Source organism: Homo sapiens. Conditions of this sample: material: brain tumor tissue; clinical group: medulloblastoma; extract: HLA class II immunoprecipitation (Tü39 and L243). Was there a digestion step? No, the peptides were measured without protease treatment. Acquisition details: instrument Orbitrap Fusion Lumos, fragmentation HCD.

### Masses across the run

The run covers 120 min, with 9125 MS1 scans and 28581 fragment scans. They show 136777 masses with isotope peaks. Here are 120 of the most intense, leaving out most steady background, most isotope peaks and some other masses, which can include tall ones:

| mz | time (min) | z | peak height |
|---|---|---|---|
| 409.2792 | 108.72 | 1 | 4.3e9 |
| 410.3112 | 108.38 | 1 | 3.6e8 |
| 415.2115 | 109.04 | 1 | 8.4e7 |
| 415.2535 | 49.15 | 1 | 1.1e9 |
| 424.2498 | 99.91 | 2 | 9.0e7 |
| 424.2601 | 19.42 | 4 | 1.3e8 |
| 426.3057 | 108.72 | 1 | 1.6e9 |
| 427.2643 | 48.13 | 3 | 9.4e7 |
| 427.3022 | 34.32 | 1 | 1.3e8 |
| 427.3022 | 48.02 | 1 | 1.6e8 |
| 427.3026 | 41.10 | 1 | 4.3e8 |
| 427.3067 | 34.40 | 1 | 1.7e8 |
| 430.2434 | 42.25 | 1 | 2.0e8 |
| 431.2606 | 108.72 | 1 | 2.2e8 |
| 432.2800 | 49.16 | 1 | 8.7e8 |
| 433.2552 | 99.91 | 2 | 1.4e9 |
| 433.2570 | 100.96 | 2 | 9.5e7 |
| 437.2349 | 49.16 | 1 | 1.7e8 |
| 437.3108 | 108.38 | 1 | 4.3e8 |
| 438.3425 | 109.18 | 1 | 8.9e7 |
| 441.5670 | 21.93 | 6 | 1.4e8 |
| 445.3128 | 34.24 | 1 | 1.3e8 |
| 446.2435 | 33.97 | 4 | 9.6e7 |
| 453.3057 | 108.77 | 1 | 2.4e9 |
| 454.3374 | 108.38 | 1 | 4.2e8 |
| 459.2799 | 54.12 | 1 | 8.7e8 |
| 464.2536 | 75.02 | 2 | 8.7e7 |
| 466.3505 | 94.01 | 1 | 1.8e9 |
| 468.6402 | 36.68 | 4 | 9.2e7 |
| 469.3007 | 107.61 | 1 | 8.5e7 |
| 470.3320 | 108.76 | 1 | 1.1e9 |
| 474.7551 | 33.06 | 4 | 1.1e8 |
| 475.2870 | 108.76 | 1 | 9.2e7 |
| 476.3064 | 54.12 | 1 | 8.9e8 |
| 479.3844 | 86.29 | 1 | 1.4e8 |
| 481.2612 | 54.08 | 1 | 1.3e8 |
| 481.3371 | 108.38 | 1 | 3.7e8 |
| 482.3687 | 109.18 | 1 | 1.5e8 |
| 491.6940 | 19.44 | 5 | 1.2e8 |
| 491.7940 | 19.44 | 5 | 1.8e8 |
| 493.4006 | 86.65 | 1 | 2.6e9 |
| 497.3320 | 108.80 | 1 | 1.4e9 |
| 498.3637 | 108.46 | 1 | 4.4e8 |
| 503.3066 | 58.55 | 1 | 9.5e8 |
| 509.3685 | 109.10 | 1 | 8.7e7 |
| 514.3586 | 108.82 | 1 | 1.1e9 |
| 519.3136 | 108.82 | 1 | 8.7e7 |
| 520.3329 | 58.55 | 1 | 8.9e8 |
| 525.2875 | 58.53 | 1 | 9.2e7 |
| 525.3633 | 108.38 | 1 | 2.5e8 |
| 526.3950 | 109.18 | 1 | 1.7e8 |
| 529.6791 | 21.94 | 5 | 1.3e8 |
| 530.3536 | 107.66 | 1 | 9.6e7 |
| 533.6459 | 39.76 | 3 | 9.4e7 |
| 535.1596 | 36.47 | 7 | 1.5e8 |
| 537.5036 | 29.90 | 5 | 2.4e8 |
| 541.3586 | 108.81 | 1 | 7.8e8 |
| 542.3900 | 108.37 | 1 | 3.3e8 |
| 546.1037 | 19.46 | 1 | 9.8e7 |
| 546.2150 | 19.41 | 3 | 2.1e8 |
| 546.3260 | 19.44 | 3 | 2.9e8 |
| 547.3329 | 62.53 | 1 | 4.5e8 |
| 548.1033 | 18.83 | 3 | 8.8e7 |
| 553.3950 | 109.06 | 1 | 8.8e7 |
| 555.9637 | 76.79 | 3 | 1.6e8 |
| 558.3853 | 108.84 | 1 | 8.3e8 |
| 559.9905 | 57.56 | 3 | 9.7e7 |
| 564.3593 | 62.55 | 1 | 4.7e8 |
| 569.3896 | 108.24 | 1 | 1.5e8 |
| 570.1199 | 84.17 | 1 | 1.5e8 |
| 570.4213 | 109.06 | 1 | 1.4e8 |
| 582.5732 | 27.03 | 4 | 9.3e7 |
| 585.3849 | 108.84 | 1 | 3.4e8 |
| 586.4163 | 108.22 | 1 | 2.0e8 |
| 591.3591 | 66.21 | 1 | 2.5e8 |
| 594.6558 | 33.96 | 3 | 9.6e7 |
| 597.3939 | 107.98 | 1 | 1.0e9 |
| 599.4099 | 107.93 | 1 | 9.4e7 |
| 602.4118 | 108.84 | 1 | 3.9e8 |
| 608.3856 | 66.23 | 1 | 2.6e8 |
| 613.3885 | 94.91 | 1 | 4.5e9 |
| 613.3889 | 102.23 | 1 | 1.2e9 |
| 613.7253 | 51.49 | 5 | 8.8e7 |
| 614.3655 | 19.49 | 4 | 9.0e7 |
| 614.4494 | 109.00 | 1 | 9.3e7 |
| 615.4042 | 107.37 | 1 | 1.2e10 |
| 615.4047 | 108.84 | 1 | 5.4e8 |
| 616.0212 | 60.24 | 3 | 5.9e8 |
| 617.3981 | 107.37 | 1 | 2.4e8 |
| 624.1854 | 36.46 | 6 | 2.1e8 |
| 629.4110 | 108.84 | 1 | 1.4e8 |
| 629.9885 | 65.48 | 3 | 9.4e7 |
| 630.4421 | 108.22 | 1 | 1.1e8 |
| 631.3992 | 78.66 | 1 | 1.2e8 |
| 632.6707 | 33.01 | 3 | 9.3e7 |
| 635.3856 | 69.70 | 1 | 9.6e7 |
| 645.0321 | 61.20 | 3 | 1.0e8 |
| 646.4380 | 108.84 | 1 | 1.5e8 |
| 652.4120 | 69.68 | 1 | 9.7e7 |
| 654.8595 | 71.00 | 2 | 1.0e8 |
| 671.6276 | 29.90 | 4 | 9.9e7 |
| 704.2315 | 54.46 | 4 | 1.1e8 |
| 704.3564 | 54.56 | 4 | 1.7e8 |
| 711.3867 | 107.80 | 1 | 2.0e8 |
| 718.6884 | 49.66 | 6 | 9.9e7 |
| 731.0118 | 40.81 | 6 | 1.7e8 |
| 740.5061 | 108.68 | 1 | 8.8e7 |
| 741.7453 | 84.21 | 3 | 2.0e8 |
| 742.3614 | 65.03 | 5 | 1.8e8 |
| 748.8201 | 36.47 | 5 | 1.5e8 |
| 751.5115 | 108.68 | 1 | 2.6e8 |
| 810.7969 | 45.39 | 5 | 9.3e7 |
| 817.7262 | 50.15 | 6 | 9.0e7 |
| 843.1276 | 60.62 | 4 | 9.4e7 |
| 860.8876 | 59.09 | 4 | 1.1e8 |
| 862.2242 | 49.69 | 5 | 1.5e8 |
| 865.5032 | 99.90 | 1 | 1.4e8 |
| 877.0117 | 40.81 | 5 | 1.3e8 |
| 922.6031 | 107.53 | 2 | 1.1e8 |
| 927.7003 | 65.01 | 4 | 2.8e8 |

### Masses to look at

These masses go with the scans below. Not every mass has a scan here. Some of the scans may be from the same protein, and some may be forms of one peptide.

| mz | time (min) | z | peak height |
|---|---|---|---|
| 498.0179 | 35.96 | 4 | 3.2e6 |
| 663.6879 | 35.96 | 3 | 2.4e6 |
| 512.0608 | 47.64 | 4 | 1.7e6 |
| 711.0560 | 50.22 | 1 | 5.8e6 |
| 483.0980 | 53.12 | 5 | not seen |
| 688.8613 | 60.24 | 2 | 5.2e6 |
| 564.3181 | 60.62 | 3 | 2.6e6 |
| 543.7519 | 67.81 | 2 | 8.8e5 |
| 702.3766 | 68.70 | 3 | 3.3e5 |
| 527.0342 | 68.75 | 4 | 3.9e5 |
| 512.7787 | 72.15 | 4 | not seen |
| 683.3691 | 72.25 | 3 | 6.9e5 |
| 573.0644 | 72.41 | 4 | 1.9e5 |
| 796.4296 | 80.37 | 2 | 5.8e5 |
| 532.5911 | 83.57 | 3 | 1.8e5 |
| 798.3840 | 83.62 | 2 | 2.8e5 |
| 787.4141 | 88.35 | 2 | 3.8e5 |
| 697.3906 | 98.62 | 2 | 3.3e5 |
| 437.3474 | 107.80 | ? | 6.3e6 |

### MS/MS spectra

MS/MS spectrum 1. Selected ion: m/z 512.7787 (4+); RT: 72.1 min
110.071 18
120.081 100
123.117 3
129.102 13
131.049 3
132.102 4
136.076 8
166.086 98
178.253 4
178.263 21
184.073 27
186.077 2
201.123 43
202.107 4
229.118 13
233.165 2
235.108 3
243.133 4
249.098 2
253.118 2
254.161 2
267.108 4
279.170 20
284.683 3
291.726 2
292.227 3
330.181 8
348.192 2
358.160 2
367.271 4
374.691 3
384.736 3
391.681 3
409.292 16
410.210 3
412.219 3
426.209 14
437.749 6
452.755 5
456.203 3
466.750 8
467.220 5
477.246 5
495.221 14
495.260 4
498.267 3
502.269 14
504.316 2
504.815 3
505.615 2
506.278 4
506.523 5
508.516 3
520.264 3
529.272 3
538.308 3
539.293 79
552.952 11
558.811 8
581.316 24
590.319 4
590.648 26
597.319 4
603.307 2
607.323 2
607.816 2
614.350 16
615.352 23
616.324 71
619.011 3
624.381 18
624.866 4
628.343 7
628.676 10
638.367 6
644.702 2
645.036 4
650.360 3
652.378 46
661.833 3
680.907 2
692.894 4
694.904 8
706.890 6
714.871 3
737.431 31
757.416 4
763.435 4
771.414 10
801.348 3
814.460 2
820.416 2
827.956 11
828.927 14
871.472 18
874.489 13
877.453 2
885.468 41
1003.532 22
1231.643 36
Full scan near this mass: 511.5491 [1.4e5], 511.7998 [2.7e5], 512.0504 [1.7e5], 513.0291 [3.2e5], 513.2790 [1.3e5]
Fragment annotation:
166.09	y1
279.17	y2
615.35	y11^2+
229.12	b2
358.16	b3
495.22	b4
374.69	b6^2+
410.21	b7^2+
466.75	b8^2+
1003.53	b9
502.27	b9^2+
558.81	b10^2+
1231.64	b11
616.32	b11^2+
828.93	b15^2+
552.95	b15^3+
885.47	b16^2+
590.65	b16^3+
628.34	b17^3+
607.82	b11-17^2+
820.42	b15-17^2+
201.12	a2
243.13	internal IE
249.10	internal EH-18
254.16	internal PR
267.11	internal EH
426.21	internal PRDG
477.25	internal IEHP
520.26	internal EHPR
539.29	internal PRDGI
652.38	internal PRDGIL
110.07	H immonium
120.08	F immonium
628.68	b17^3+ isotope
Call: DIEHPRAIALDPRDGILF (prob. 0.99)
Source protein: Prolow-density lipoprotein receptor-related protein 1 (LRP1, Q07954)

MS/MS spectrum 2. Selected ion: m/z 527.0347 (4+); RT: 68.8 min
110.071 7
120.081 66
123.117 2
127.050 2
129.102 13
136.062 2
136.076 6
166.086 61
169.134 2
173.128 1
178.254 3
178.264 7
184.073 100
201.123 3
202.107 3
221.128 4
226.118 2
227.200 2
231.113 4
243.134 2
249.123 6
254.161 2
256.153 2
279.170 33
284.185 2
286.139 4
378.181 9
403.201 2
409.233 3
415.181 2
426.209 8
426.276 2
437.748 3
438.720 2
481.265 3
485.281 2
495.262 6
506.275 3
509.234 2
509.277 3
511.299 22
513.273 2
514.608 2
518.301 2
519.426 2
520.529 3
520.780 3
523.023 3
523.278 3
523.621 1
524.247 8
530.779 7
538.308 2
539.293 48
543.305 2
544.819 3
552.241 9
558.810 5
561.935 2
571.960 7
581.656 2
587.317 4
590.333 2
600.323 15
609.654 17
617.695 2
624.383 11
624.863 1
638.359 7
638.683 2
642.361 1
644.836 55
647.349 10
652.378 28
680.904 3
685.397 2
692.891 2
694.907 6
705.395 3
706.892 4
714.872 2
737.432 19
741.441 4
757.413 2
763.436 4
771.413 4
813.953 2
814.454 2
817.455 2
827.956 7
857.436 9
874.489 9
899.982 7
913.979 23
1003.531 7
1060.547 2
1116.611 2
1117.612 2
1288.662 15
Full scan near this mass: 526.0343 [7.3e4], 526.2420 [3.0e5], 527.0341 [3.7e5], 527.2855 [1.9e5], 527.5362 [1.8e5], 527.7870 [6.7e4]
Against scan 1, the neutral mass is about 57.02 Da heavier. Shared peaks include scan 1's y1 and y2. Shifted by that mass, divided by the ion's charge: scan 1's b2 to 286.14 (b3 here), b3 to 415.18 (b4 here), b4 to 552.24 (b5 here), b6^2+ to 403.20 (b7^2+ here), b7^2+ to 438.72 (b8^2+ here).
Fragment annotation:
166.09	y1
279.17	y2
817.46	y7
409.23	y7^2+
1116.61	y10
558.81	y10^2+
286.14	b3
415.18	b4
552.24	b5
403.20	b7^2+
438.72	b8^2+
495.26	b9^2+
1060.55	b10
530.78	b10^2+
587.32	b11^2+
1288.66	b12
644.84	b12^2+
771.41	b14^2+
514.61	b14^3+
857.44	b16^2+
571.96	b16^3+
913.98	b17^2+
609.65	b17^3+
647.35	b18^3+
524.25	a5
243.13	internal IE
254.16	internal PR
426.21	internal PRDG
539.29	internal PRDGI
652.38	internal PRDGIL
110.07	H immonium
120.08	F immonium
1117.61	y10 isotope
Call: GDIEHPRAIALDPRDGILF (prob. 0.99)
Source protein: Prolow-density lipoprotein receptor-related protein 1 (LRP1, Q07954)

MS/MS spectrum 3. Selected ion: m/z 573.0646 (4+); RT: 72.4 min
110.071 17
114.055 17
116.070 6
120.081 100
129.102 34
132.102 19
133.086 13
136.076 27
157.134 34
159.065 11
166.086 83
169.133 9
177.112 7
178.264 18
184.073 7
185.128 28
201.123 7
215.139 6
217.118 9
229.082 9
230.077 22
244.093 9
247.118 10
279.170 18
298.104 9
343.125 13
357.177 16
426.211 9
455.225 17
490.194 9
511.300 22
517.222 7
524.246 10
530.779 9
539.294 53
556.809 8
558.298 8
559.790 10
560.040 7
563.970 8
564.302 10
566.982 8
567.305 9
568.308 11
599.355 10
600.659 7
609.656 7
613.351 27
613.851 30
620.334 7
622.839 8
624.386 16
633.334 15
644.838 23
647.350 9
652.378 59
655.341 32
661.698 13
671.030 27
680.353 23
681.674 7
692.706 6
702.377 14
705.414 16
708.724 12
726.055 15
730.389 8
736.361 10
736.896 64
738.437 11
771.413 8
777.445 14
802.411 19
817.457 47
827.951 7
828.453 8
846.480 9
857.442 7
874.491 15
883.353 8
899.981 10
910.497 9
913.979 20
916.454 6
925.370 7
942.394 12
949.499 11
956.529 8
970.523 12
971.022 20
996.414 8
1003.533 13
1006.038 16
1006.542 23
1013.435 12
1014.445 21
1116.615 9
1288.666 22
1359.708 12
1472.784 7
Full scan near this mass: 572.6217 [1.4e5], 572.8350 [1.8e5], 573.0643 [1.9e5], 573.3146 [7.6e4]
Compared with scan 2, this peptide measures about 184.12 Da heavier. Recurring here: that scan's y1, y2, y7 and y10. Moved by the same mass, divided by the ion's charge: scan 2's b5 to 736.36 (b7 here), b8^2+ to 530.78 (b10^2+ here), b10^2+ to 622.84 (b12^2+ here), b12 to 1472.78 (b14 here), b12^2+ to 736.90 (b14^2+ here).
Fragment annotation:
166.09	y1
279.17	y2
564.30	y5
817.46	y7
1116.62	y10
777.45	y14^2+
910.50	y16^2+
702.38	y19^3+
726.06	y20^3+
185.13	b2
357.18	b4
736.36	b7
530.78	b10^2+
622.84	b12^2+
1472.78	b14
736.90	b14^2+
949.50	b18^2+
633.33	b18^3+
1006.04	b19^2+
671.03	b19^3+
708.72	b20^3+
157.13	a2
244.09	internal AGD
426.21	internal PRDG
539.29	internal PRDGI
652.38	internal PRDGIL
110.07	H immonium
120.08	F immonium
1006.54	b19^2+ isotope
Call: LAGDIEHPRAIALDPRDGILF (prob. 0.98)
Source protein: Prolow-density lipoprotein receptor-related protein 1 (LRP1, Q07954)

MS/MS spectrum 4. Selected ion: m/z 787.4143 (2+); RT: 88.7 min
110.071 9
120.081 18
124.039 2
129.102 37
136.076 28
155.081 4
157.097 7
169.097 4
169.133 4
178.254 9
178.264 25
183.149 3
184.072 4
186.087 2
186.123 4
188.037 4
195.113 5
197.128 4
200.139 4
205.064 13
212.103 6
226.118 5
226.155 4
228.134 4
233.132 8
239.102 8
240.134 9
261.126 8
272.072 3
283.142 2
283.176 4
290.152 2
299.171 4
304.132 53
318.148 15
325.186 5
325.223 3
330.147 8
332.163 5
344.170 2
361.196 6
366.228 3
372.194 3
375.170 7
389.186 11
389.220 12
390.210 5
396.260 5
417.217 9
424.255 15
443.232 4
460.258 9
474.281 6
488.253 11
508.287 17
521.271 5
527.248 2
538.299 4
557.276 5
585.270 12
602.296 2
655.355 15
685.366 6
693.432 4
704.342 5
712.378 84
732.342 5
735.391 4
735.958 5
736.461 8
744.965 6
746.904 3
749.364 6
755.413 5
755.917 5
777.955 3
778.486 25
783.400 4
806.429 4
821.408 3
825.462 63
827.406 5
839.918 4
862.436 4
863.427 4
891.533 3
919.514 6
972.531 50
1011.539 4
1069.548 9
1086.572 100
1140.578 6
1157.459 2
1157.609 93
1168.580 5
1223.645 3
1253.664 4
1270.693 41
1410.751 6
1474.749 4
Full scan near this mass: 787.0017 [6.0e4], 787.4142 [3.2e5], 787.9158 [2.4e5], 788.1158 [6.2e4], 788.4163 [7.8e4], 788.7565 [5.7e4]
Fragment annotation:
239.10	y2
508.29	y4
655.36	y5
712.38	y6
825.46	y7
972.53	y8
1086.57	y9
1157.61	y10
1270.69	y11
1474.75	y13
157.10	b2
304.13	b3
417.22	b4
488.25	b5
602.30	b6
749.36	b7
1069.55	y9-17
1140.58	y10-17
1253.66	y11-17
1410.75	y13-64
240.13	b3-64
424.26	b5-64
538.30	b6-64
585.27	b6-17
685.37	b7-64
732.34	b7-17
129.10	a2
389.22	a4
460.26	a5
755.41	p-64^2+
186.09	internal AN
205.06	internal GM[+15.9949]
233.13	internal M[+15.9949]L-28
261.13	internal M[+15.9949]L
299.17	internal LAN
318.15	internal GM[+15.9949]L
332.16	internal M[+15.9949]LA
361.20	internal GFR
389.19	internal GM[+15.9949]LA
474.28	internal LGFR
120.08	F immonium
136.08	Y immonium
755.92	p-64^2+ isotope
Call: VGM[+15.9949]LANFLGFRIYG (prob. 0.99)
Source protein: Angiotensinogen (AGT, P01019)

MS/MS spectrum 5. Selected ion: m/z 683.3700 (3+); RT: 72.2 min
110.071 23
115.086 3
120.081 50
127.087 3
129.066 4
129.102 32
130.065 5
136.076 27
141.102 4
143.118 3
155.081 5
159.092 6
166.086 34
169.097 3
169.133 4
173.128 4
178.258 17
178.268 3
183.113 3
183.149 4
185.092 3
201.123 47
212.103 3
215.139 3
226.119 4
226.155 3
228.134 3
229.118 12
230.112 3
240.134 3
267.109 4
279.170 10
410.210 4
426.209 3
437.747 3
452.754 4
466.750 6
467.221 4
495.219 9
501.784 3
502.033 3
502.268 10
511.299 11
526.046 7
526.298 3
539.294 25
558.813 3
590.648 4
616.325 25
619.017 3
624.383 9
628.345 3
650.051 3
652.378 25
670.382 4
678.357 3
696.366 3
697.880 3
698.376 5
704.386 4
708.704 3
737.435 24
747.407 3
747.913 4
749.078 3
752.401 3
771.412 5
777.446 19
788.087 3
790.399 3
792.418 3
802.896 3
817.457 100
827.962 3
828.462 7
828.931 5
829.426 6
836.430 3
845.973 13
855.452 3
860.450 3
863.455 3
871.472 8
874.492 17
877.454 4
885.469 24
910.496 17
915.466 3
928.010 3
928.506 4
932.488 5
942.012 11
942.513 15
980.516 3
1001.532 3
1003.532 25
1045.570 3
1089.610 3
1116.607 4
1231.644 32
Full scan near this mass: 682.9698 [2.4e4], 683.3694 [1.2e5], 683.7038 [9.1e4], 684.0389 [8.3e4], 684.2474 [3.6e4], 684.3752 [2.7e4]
Same neutral mass as scan 1, at another charge and at about the same time. Recurring here: scan 1's b9^2+, b10^2+, b11, b11^2+, b15^2+, b16^2+, y1 and y2.
Fragment annotation:
166.09	y1
279.17	y2
817.46	y7
1045.57	y9
777.45	y14^2+
845.97	y15^2+
910.50	y16^2+
229.12	b2
495.22	b4
410.21	b7^2+
932.49	b8
466.75	b8^2+
1003.53	b9
502.27	b9^2+
1116.61	b10
558.81	b10^2+
1231.64	b11
616.33	b11^2+
828.93	b15^2+
885.47	b16^2+
942.01	b17^2+
915.47	b8-17
201.12	a2
267.11	internal EH
426.21	internal PRDG
539.29	internal PRDGI
652.38	internal PRDGIL
110.07	H immonium
120.08	F immonium
829.43	b15^2+ isotope
942.51	b17^2+ isotope
Call: DIEHPRAIALDPRDGILF (prob. 0.99)
Source protein: Prolow-density lipoprotein receptor-related protein 1 (LRP1, Q07954)

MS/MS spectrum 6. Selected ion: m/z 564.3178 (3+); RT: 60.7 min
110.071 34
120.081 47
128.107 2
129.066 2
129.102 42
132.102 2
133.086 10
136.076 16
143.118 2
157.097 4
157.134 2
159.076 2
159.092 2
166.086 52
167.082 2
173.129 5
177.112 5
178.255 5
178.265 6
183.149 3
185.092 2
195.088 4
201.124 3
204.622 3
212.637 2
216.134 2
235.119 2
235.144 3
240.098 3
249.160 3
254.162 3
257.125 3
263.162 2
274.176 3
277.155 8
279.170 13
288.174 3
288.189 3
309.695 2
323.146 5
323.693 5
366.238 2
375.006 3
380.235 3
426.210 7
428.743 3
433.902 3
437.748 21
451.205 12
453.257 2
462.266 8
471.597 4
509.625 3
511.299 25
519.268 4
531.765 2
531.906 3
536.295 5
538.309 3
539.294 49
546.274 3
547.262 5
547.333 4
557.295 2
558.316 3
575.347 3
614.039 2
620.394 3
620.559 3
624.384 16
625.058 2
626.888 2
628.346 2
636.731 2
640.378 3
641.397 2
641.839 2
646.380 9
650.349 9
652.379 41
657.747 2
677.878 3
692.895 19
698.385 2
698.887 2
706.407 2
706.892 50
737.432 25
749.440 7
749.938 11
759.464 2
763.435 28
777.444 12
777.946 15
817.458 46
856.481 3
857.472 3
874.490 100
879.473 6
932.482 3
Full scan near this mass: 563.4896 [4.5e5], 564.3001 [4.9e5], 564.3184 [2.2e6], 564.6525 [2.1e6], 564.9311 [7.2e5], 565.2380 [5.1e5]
Against scan 1, the neutral mass is about 357.15 Da lighter. The peaks in common include that scan's y1 and y2. Shifted by that mass, divided by the ion's charge: that scan's b8^2+ to 288.17 (b5^2+ here), b9 to 646.38 (b6 here), b9^2+ to 323.69 (b6^2+ here), b10^2+ to 380.24 (b7^2+ here), b11 to 874.49 (b8 here).
Fragment annotation:
166.09	y1
279.17	y2
817.46	y7
932.48	y8
777.44	y14^2+
235.12	b2
575.35	b5
288.17	b5^2+
646.38	b6
323.69	b6^2+
759.46	b7
380.24	b7^2+
874.49	b8
437.75	b8^2+
650.35	b12^2+
706.89	b13^2+
763.44	b14^2+
856.48	b8-18
428.74	b8-18^2+
641.84	b12-17^2+
698.39	b13-17^2+
558.32	p-18^3+
254.16	internal PR
426.21	internal PRDG
539.29	internal PRDGI
652.38	internal PRDGIL
110.07	H immonium
120.08	F immonium
698.89	b13-17^2+ isotope
777.95	y14^2+ isotope
Call: HPRAIALDPRDGILF (prob. 0.99)
Source protein: Prolow-density lipoprotein receptor-related protein 1 (LRP1, Q07954)

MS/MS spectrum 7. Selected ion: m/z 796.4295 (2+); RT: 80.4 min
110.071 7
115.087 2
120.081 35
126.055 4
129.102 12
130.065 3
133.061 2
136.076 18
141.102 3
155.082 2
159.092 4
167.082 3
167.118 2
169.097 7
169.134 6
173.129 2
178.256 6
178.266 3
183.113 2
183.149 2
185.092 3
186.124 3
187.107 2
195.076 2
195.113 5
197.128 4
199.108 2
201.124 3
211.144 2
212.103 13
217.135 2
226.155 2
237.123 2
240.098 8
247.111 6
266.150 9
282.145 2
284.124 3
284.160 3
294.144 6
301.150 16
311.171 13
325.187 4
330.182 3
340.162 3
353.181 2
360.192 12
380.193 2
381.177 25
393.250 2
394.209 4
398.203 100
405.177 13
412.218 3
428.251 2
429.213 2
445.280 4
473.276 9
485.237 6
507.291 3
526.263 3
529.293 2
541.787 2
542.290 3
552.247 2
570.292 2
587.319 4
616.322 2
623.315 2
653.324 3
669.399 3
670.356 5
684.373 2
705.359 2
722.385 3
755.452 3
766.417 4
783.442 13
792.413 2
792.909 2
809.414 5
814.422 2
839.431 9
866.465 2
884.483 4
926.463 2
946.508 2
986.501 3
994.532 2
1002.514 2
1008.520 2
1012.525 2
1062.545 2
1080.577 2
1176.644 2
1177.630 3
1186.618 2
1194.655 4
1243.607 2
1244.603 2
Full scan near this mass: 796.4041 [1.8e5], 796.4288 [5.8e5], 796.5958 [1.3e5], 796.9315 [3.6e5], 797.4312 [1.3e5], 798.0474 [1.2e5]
Fragment annotation:
133.06	y1
301.15	y3
398.20	y4
485.24	y5
809.41	y8
212.10	b2
311.17	b3
507.29	b5
670.36	b6
783.44	b7
994.53	b9
1194.66	b11
284.12	y3-17
380.19	y4-18
381.18	y4-17
195.08	b2-17
294.14	b3-17
653.32	b6-17
766.42	b7-17
1176.64	b11-18
1177.63	b11-17
141.10	internal PA-28
167.08	internal SP-18
167.12	internal PP-28
169.10	internal PA
169.13	internal PV-28
173.13	internal LS-28
183.11	internal LS-18
183.15	internal IP-28
185.09	internal SP
195.11	internal PP
197.13	internal PV
201.12	internal LS
211.14	internal IP
266.15	internal PPA
282.15	internal SPP
325.19	internal IPN
353.18	internal SPPA
360.19	internal PVY
393.25	internal PVPV
412.22	internal PNLS
473.28	internal PVYI
669.40	internal PVPVYI
684.37	internal PVYIPN
136.08	Y immonium
Call: NPVPVYIPNLSPPAN (prob. 0.99)
Source protein: Zinc finger protein 532 (ZNF532, Q9HCE3)

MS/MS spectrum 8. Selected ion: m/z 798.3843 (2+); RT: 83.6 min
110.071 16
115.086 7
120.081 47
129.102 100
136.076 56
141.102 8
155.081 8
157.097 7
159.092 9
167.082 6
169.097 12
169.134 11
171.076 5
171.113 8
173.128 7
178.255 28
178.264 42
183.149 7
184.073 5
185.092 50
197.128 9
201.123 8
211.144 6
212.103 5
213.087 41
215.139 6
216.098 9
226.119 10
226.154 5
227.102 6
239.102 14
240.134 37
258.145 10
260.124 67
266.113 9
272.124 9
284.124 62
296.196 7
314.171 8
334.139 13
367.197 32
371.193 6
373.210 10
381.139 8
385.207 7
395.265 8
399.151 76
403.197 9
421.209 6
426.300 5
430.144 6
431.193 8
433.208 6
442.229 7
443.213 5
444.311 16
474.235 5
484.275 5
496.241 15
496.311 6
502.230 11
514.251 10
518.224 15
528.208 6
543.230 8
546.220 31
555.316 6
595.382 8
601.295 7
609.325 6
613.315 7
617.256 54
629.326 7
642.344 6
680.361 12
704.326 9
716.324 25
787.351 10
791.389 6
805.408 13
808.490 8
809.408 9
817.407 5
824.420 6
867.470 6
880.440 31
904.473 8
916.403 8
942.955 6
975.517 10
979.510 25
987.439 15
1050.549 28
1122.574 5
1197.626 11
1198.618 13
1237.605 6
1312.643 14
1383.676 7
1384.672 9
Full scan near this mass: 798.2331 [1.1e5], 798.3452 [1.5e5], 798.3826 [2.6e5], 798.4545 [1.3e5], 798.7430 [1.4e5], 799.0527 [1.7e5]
Fragment annotation:
239.10	y2
367.20	y3
496.24	y4
609.33	y5
680.36	y6
809.41	y7
880.44	y8
979.51	y9
1050.55	y10
1312.64	y12
1383.68	y13
213.09	b2
284.12	b3
399.15	b4
546.22	b5
617.26	b6
716.32	b7
916.40	b9
987.44	b10
791.39	y7-18
266.11	b3-18
381.14	b4-18
528.21	b5-18
185.09	a2
518.22	a5
141.10	internal PA-28
169.10	internal PA
171.11	internal AV
240.13	internal EK-18
258.15	internal EK
272.12	internal AEA
314.17	internal EAL
334.14	internal ADF
371.19	internal AVAE
385.21	internal AEAL
403.20	internal EKY-18
421.21	internal EKY
431.19	internal PADF
433.21	internal DFAV
443.21	internal EALE
502.23	internal PADFA
601.30	internal PADFAV
120.08	F immonium
136.08	Y immonium
1384.67	y13 isotope
Call: DPADFAVAEALEKYG (prob. 0.99)
Source protein: Afadin (AFDN, P55196)
Likely also present: SLPVVVISNVSQLPSG, charge 2, m/z 798.45; its peaks: b2 201.12, y3 260.12, y4 373.21, b5 496.31, b6 595.38

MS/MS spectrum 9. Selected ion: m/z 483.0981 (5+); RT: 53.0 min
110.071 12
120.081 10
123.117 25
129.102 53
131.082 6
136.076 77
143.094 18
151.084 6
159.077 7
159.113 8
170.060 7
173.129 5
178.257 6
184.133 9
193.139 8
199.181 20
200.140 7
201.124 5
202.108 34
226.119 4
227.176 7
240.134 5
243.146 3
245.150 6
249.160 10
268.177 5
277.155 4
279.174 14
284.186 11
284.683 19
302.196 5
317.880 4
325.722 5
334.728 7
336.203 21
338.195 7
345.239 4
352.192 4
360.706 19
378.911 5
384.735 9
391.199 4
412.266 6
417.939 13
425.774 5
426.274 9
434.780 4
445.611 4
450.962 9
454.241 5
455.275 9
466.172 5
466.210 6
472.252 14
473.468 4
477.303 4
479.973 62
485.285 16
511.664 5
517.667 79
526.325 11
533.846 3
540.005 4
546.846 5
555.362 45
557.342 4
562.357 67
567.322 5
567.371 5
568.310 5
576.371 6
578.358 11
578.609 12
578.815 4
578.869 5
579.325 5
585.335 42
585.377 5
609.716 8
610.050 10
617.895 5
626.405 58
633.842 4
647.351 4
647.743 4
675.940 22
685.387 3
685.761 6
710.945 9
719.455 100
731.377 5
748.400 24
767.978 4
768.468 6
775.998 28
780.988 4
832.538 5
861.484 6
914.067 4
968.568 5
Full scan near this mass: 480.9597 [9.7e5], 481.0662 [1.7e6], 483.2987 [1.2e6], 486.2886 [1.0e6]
Fragment annotation:
477.30	y8^2+
533.85	y9^2+
562.36	y10^2+
626.41	y11^2+
417.94	y11^3+
675.94	y12^2+
450.96	y12^3+
719.46	y13^2+
479.97	y13^3+
776.00	y14^2+
517.67	y14^3+
832.54	y15^2+
555.36	y15^3+
914.07	y16^2+
609.72	y16^3+
159.08	b2
472.25	b5
585.34	b6
748.40	b7
861.48	b8
617.90	y11-17^2+
710.95	y13-17^2+
454.24	b5-18
567.32	b6-18
568.31	b6-17
731.38	b7-17
131.08	a2
557.34	a6
173.13	internal IS-28
199.18	internal II-28
200.14	internal AK
201.12	internal IS
227.18	internal II
243.15	internal KN
249.16	internal LY-28
277.16	internal LY
391.20	internal NLY
136.08	Y immonium
610.05	y16^3+ isotope
Call: TGAKNLYIISVKGIKGRLNRLP (prob. 0.99)
Source protein: Large ribosomal subunit protein uL14 (RPL23, P62829)

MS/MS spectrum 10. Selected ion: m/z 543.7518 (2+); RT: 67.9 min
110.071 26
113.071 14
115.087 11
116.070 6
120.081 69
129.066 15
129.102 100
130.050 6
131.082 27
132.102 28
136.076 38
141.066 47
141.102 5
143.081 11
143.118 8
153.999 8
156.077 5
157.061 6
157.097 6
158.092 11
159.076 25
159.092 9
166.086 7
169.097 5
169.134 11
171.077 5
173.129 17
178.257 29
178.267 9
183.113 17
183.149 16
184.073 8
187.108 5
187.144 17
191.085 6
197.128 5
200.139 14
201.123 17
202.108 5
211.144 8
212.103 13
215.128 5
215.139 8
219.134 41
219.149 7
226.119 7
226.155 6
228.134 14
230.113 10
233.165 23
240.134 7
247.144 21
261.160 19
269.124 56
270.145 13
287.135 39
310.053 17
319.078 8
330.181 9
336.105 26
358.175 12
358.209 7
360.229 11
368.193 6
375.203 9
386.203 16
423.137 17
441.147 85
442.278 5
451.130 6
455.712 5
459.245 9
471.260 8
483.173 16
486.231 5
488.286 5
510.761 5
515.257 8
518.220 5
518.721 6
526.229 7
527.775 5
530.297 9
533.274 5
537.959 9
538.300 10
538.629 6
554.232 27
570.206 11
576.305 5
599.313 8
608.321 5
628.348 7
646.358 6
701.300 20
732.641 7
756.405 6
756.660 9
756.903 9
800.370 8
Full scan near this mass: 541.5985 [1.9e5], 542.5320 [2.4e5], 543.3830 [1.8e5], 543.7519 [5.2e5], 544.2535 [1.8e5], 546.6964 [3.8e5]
Fragment annotation: none
Call: no peptide assigned

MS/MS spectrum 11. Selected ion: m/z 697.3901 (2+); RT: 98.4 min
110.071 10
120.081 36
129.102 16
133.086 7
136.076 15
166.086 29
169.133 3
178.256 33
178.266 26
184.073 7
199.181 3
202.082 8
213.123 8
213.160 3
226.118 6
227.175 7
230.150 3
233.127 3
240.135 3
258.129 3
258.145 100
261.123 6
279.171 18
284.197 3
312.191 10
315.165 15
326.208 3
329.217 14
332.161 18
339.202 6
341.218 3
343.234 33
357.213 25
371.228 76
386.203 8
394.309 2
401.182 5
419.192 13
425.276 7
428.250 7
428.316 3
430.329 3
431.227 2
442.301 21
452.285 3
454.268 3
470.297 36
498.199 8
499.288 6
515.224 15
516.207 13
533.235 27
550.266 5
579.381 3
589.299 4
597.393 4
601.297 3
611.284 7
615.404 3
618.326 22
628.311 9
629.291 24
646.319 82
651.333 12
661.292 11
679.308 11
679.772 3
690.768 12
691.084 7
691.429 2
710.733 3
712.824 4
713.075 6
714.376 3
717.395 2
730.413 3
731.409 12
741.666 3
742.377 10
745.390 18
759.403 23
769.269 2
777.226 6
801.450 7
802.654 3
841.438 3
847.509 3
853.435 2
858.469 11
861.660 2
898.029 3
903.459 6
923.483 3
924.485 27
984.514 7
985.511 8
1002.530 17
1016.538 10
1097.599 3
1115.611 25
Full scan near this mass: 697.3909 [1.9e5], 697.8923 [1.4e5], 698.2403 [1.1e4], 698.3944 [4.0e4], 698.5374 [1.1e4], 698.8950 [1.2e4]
Fragment annotation:
166.09	y1
279.17	y2
924.49	y8
258.15	b3
371.23	b4
470.30	b5
730.41	b7
801.45	b8
1002.53	b10
1115.61	b11
240.14	b3-18
452.29	b5-18
984.51	b10-18
1097.60	b11-18
230.15	a3
343.23	a4
442.30	a5
284.20	internal GLI
315.17	internal SNL
332.16	internal PYA
341.22	internal NLI
386.20	internal ASNL
419.19	internal PYAS
428.25	internal SNLI
431.23	internal VPYA
533.24	internal PYASN
646.32	internal PYASNL
120.08	F immonium
136.08	Y immonium
985.51	b10-18 isotope
Call: SGLIVPYASNLIF (prob. 0.99)
Source protein: Multiple inositol polyphosphate phosphatase 1 (MINPP1, Q9UNW1)

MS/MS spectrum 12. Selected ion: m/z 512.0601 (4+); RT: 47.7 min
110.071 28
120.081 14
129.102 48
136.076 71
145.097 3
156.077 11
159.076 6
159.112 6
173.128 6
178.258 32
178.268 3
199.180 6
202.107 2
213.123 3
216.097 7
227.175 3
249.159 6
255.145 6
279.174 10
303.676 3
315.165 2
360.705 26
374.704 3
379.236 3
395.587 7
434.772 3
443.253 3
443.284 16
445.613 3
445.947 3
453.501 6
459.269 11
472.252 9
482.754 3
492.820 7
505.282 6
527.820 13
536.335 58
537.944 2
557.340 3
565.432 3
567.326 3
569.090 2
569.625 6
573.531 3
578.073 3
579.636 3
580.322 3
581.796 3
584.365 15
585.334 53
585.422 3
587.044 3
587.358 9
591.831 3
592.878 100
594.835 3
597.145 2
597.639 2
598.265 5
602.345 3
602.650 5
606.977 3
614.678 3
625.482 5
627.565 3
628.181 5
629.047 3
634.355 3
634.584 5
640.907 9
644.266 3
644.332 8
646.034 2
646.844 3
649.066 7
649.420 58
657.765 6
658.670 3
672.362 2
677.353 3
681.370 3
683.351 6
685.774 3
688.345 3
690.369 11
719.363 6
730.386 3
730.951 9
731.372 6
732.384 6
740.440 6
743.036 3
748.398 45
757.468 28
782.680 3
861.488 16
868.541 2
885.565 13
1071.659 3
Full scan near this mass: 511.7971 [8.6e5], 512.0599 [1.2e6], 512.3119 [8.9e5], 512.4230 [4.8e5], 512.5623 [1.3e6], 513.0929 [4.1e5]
Relative to scan 9, this peptide measures about 366.24 Da lighter. The peaks in common include scan 9's b2, b5, b6, b7 and b8. Moved by the same mass, divided by the ion's charge: scan 9's y10^2+ to 379.24 (y7^2+ here), y11^2+ to 443.28 (y8^2+ here), y12^2+ to 492.82 (y9^2+ here), y13^2+ to 536.34 (y10^2+ here), y14^2+ to 592.88 (y11^2+ here).
Fragment annotation:
459.27	y4
587.36	y5
757.47	y7
379.24	y7^2+
885.57	y8
443.28	y8^2+
492.82	y9^2+
1071.66	y10
536.34	y10^2+
592.88	y11^2+
395.59	y11^3+
649.42	y12^2+
730.95	y13^2+
159.08	b2
472.25	b5
585.33	b6
748.40	b7
374.70	b7^2+
861.49	b8
740.44	y7-17
868.54	y8-17
434.77	y8-17^2+
527.82	y10-17^2+
584.37	y11-17^2+
640.91	y12-17^2+
567.33	b6-18
730.39	b7-18
731.37	b7-17
557.34	a6
199.18	internal II-28
227.18	internal II
136.08	Y immonium
Call: TGAKNLYIISVKGIKGRLN (prob. 0.99)
Source protein: Large ribosomal subunit protein uL14 (RPL23, P62829)

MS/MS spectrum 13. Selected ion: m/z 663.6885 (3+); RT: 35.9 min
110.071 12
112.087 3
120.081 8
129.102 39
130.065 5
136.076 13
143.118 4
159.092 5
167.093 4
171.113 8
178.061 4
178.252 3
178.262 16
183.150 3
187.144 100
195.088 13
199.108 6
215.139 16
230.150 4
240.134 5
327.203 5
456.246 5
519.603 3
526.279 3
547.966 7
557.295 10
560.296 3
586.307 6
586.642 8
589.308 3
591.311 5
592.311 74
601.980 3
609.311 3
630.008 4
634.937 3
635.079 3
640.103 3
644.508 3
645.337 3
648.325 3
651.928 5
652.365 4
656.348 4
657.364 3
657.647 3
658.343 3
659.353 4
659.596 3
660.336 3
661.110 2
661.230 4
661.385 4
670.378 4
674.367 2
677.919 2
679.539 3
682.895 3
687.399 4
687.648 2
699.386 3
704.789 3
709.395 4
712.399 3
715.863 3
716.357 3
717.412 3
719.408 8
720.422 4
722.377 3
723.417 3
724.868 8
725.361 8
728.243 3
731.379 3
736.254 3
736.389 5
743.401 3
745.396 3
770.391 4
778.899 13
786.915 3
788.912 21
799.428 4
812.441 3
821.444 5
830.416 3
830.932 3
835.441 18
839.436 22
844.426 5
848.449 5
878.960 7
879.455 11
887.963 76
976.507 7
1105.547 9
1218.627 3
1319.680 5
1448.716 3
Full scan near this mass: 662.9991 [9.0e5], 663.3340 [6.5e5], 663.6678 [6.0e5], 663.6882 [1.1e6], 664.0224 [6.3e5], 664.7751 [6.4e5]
Fragment annotation:
591.31	y5
719.41	y6
848.45	y7
976.51	y8
1105.55	y9
1218.63	y10
1319.68	y11
660.34	y11^2+
1448.72	y12
724.87	y12^2+
788.91	y13^2+
839.44	y14^2+
887.96	y15^2+
592.31	y15^3+
630.01	y16^3+
215.14	b2
670.38	b6
821.44	b14^2+
715.86	y12-18^2+
716.36	y12-17^2+
830.93	y14-17^2+
878.96	y15-18^2+
879.46	y15-17^2+
652.37	b6-18
812.44	b14-18^2+
187.14	a2
171.11	internal PT-28
199.11	internal PT
230.15	internal TK
327.20	internal PTK
456.25	internal PTKE
557.30	internal PTKET
112.09	R-17 immonium
Call: TLPTKETIEQEKRSEIS (prob. 0.99)
Source protein: Thymosin beta-10 (TMSB10, P63313)

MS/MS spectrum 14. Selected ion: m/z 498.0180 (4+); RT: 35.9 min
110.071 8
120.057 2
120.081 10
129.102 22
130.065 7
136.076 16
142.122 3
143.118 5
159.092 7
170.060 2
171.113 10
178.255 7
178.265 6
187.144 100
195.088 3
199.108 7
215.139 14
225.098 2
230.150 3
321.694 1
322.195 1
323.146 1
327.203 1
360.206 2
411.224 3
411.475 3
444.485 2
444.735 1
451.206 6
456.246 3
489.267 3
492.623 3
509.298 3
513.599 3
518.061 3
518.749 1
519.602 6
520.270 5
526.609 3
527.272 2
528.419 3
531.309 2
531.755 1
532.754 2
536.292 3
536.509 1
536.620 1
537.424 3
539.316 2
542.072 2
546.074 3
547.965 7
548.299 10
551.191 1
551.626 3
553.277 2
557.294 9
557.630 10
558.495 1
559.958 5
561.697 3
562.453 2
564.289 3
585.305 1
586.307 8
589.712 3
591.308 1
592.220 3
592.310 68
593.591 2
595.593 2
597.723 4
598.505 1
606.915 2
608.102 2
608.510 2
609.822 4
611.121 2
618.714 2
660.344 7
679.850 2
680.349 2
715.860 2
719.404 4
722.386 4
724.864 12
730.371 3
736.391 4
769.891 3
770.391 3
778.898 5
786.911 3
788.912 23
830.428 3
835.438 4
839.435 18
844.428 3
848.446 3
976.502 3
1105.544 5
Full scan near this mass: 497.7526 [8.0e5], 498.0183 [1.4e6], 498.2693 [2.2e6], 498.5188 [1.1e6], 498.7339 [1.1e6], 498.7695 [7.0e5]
The same neutral mass as scan 13, in a different charge state and at about the same time. Recurring here: scan 13's y7, y8, y9, y11^2+, y12^2+, y13^2+, y14^2+ and y15^3+.
Fragment annotation:
591.31	y5
719.40	y6
360.21	y6^2+
848.45	y7
976.50	y8
1105.54	y9
553.28	y9^2+
609.82	y10^2+
660.34	y11^2+
724.86	y12^2+
788.91	y13^2+
839.44	y14^2+
559.96	y14^3+
592.31	y15^3+
444.49	y15^4+
215.14	b2
547.97	b14^3+
830.43	y7-18
715.86	y12-18^2+
187.14	a2
171.11	internal PT-28
199.11	internal PT
230.15	internal TK
327.20	internal PTK
456.25	internal PTKE
557.29	internal PTKET
444.74	y15^4+ isotope
548.30	b14^3+ isotope
Call: TLPTKETIEQEKRSEIS (prob. 0.99)
Source protein: Thymosin beta-10 (TMSB10, P63313)

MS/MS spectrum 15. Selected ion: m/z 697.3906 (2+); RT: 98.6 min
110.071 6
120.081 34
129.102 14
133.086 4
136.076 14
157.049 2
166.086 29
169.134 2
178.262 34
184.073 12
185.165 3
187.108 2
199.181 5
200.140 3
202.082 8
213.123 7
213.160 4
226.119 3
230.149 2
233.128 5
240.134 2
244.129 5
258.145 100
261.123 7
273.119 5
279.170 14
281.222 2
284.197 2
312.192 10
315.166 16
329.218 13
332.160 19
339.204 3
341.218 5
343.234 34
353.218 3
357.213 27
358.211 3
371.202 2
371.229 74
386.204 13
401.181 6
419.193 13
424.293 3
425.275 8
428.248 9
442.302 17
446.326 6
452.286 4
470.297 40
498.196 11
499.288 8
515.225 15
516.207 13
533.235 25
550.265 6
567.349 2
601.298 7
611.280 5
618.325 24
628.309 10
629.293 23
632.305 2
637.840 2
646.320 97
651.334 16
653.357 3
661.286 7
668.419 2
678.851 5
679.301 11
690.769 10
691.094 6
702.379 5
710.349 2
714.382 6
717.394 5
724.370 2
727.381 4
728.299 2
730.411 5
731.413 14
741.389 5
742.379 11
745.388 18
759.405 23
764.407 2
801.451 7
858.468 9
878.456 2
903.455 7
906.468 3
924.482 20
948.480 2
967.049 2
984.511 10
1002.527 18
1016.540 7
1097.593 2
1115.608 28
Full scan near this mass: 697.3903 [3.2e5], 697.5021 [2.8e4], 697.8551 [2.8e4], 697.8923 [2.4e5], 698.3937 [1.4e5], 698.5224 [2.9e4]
Same precursor as scan 11 and at about the same time. Recurring here: scan 11's b5, b7, b8, b10, b11, y1, y2 and y8.
Fragment annotation:
166.09	y1
279.17	y2
924.48	y8
258.15	b3
371.23	b4
470.30	b5
567.35	b6
730.41	b7
801.45	b8
1002.53	b10
1115.61	b11
906.47	y8-18
240.13	b3-18
353.22	b4-18
452.29	b5-18
984.51	b10-18
1097.59	b11-18
230.15	a3
343.23	a4
442.30	a5
273.12	internal ASN
284.20	internal GLI
315.17	internal SNL
332.16	internal PYA
341.22	internal NLI
386.20	internal ASNL
419.19	internal PYAS
428.25	internal SNLI
533.24	internal PYASN
646.32	internal PYASNL
120.08	F immonium
136.08	Y immonium
Call: SGLIVPYASNLIF (prob. 0.99)
Source protein: Multiple inositol polyphosphate phosphatase 1 (MINPP1, Q9UNW1)

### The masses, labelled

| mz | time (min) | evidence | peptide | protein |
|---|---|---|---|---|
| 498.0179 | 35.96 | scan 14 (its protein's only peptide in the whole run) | TLPTKETIEQEKRSEIS | TMSB10 (rests on one peptide) |
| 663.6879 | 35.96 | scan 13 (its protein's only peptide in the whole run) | TLPTKETIEQEKRSEIS | TMSB10 (rests on one peptide) |
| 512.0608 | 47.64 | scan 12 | TGAKNLYIISVKGIKGRLN | RPL23 |
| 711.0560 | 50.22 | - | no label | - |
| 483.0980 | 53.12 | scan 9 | TGAKNLYIISVKGIKGRLNRLP | RPL23 |
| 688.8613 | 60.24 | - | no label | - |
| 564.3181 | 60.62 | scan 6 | HPRAIALDPRDGILF | LRP1 |
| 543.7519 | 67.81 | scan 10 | no label | - |
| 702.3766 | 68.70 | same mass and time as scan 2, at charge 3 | GDIEHPRAIALDPRDGILF | LRP1 |
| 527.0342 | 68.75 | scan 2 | GDIEHPRAIALDPRDGILF | LRP1 |
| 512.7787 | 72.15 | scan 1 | DIEHPRAIALDPRDGILF | LRP1 |
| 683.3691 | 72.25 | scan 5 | DIEHPRAIALDPRDGILF | LRP1 |
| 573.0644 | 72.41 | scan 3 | LAGDIEHPRAIALDPRDGILF | LRP1 |
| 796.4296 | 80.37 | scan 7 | NPVPVYIPNLSPPAN | ZNF532 |
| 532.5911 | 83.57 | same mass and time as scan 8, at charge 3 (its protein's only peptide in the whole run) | DPADFAVAEALEKYG | AFDN (rests on one peptide) |
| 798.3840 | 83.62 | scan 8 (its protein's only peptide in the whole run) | DPADFAVAEALEKYG | AFDN (rests on one peptide) |
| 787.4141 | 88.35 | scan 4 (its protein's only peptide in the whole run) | VGM[+15.9949]LANFLGFRIYG | AGT (rests on one peptide) |
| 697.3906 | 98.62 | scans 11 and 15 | SGLIVPYASNLIF | MINPP1 |
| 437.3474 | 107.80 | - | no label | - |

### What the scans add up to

- Scans 1, 2, 3, 5 and 6: 4 peptides of Prolow-density lipoprotein receptor-related protein 1 (LRP1, Q07954). These scans cover residues 1382-1402 of its 4544 residues.
- Scans 9 and 12: 2 peptides of Large ribosomal subunit protein uL14 (RPL23, P62829). These scans cover residues 32-53 of its 140 residues.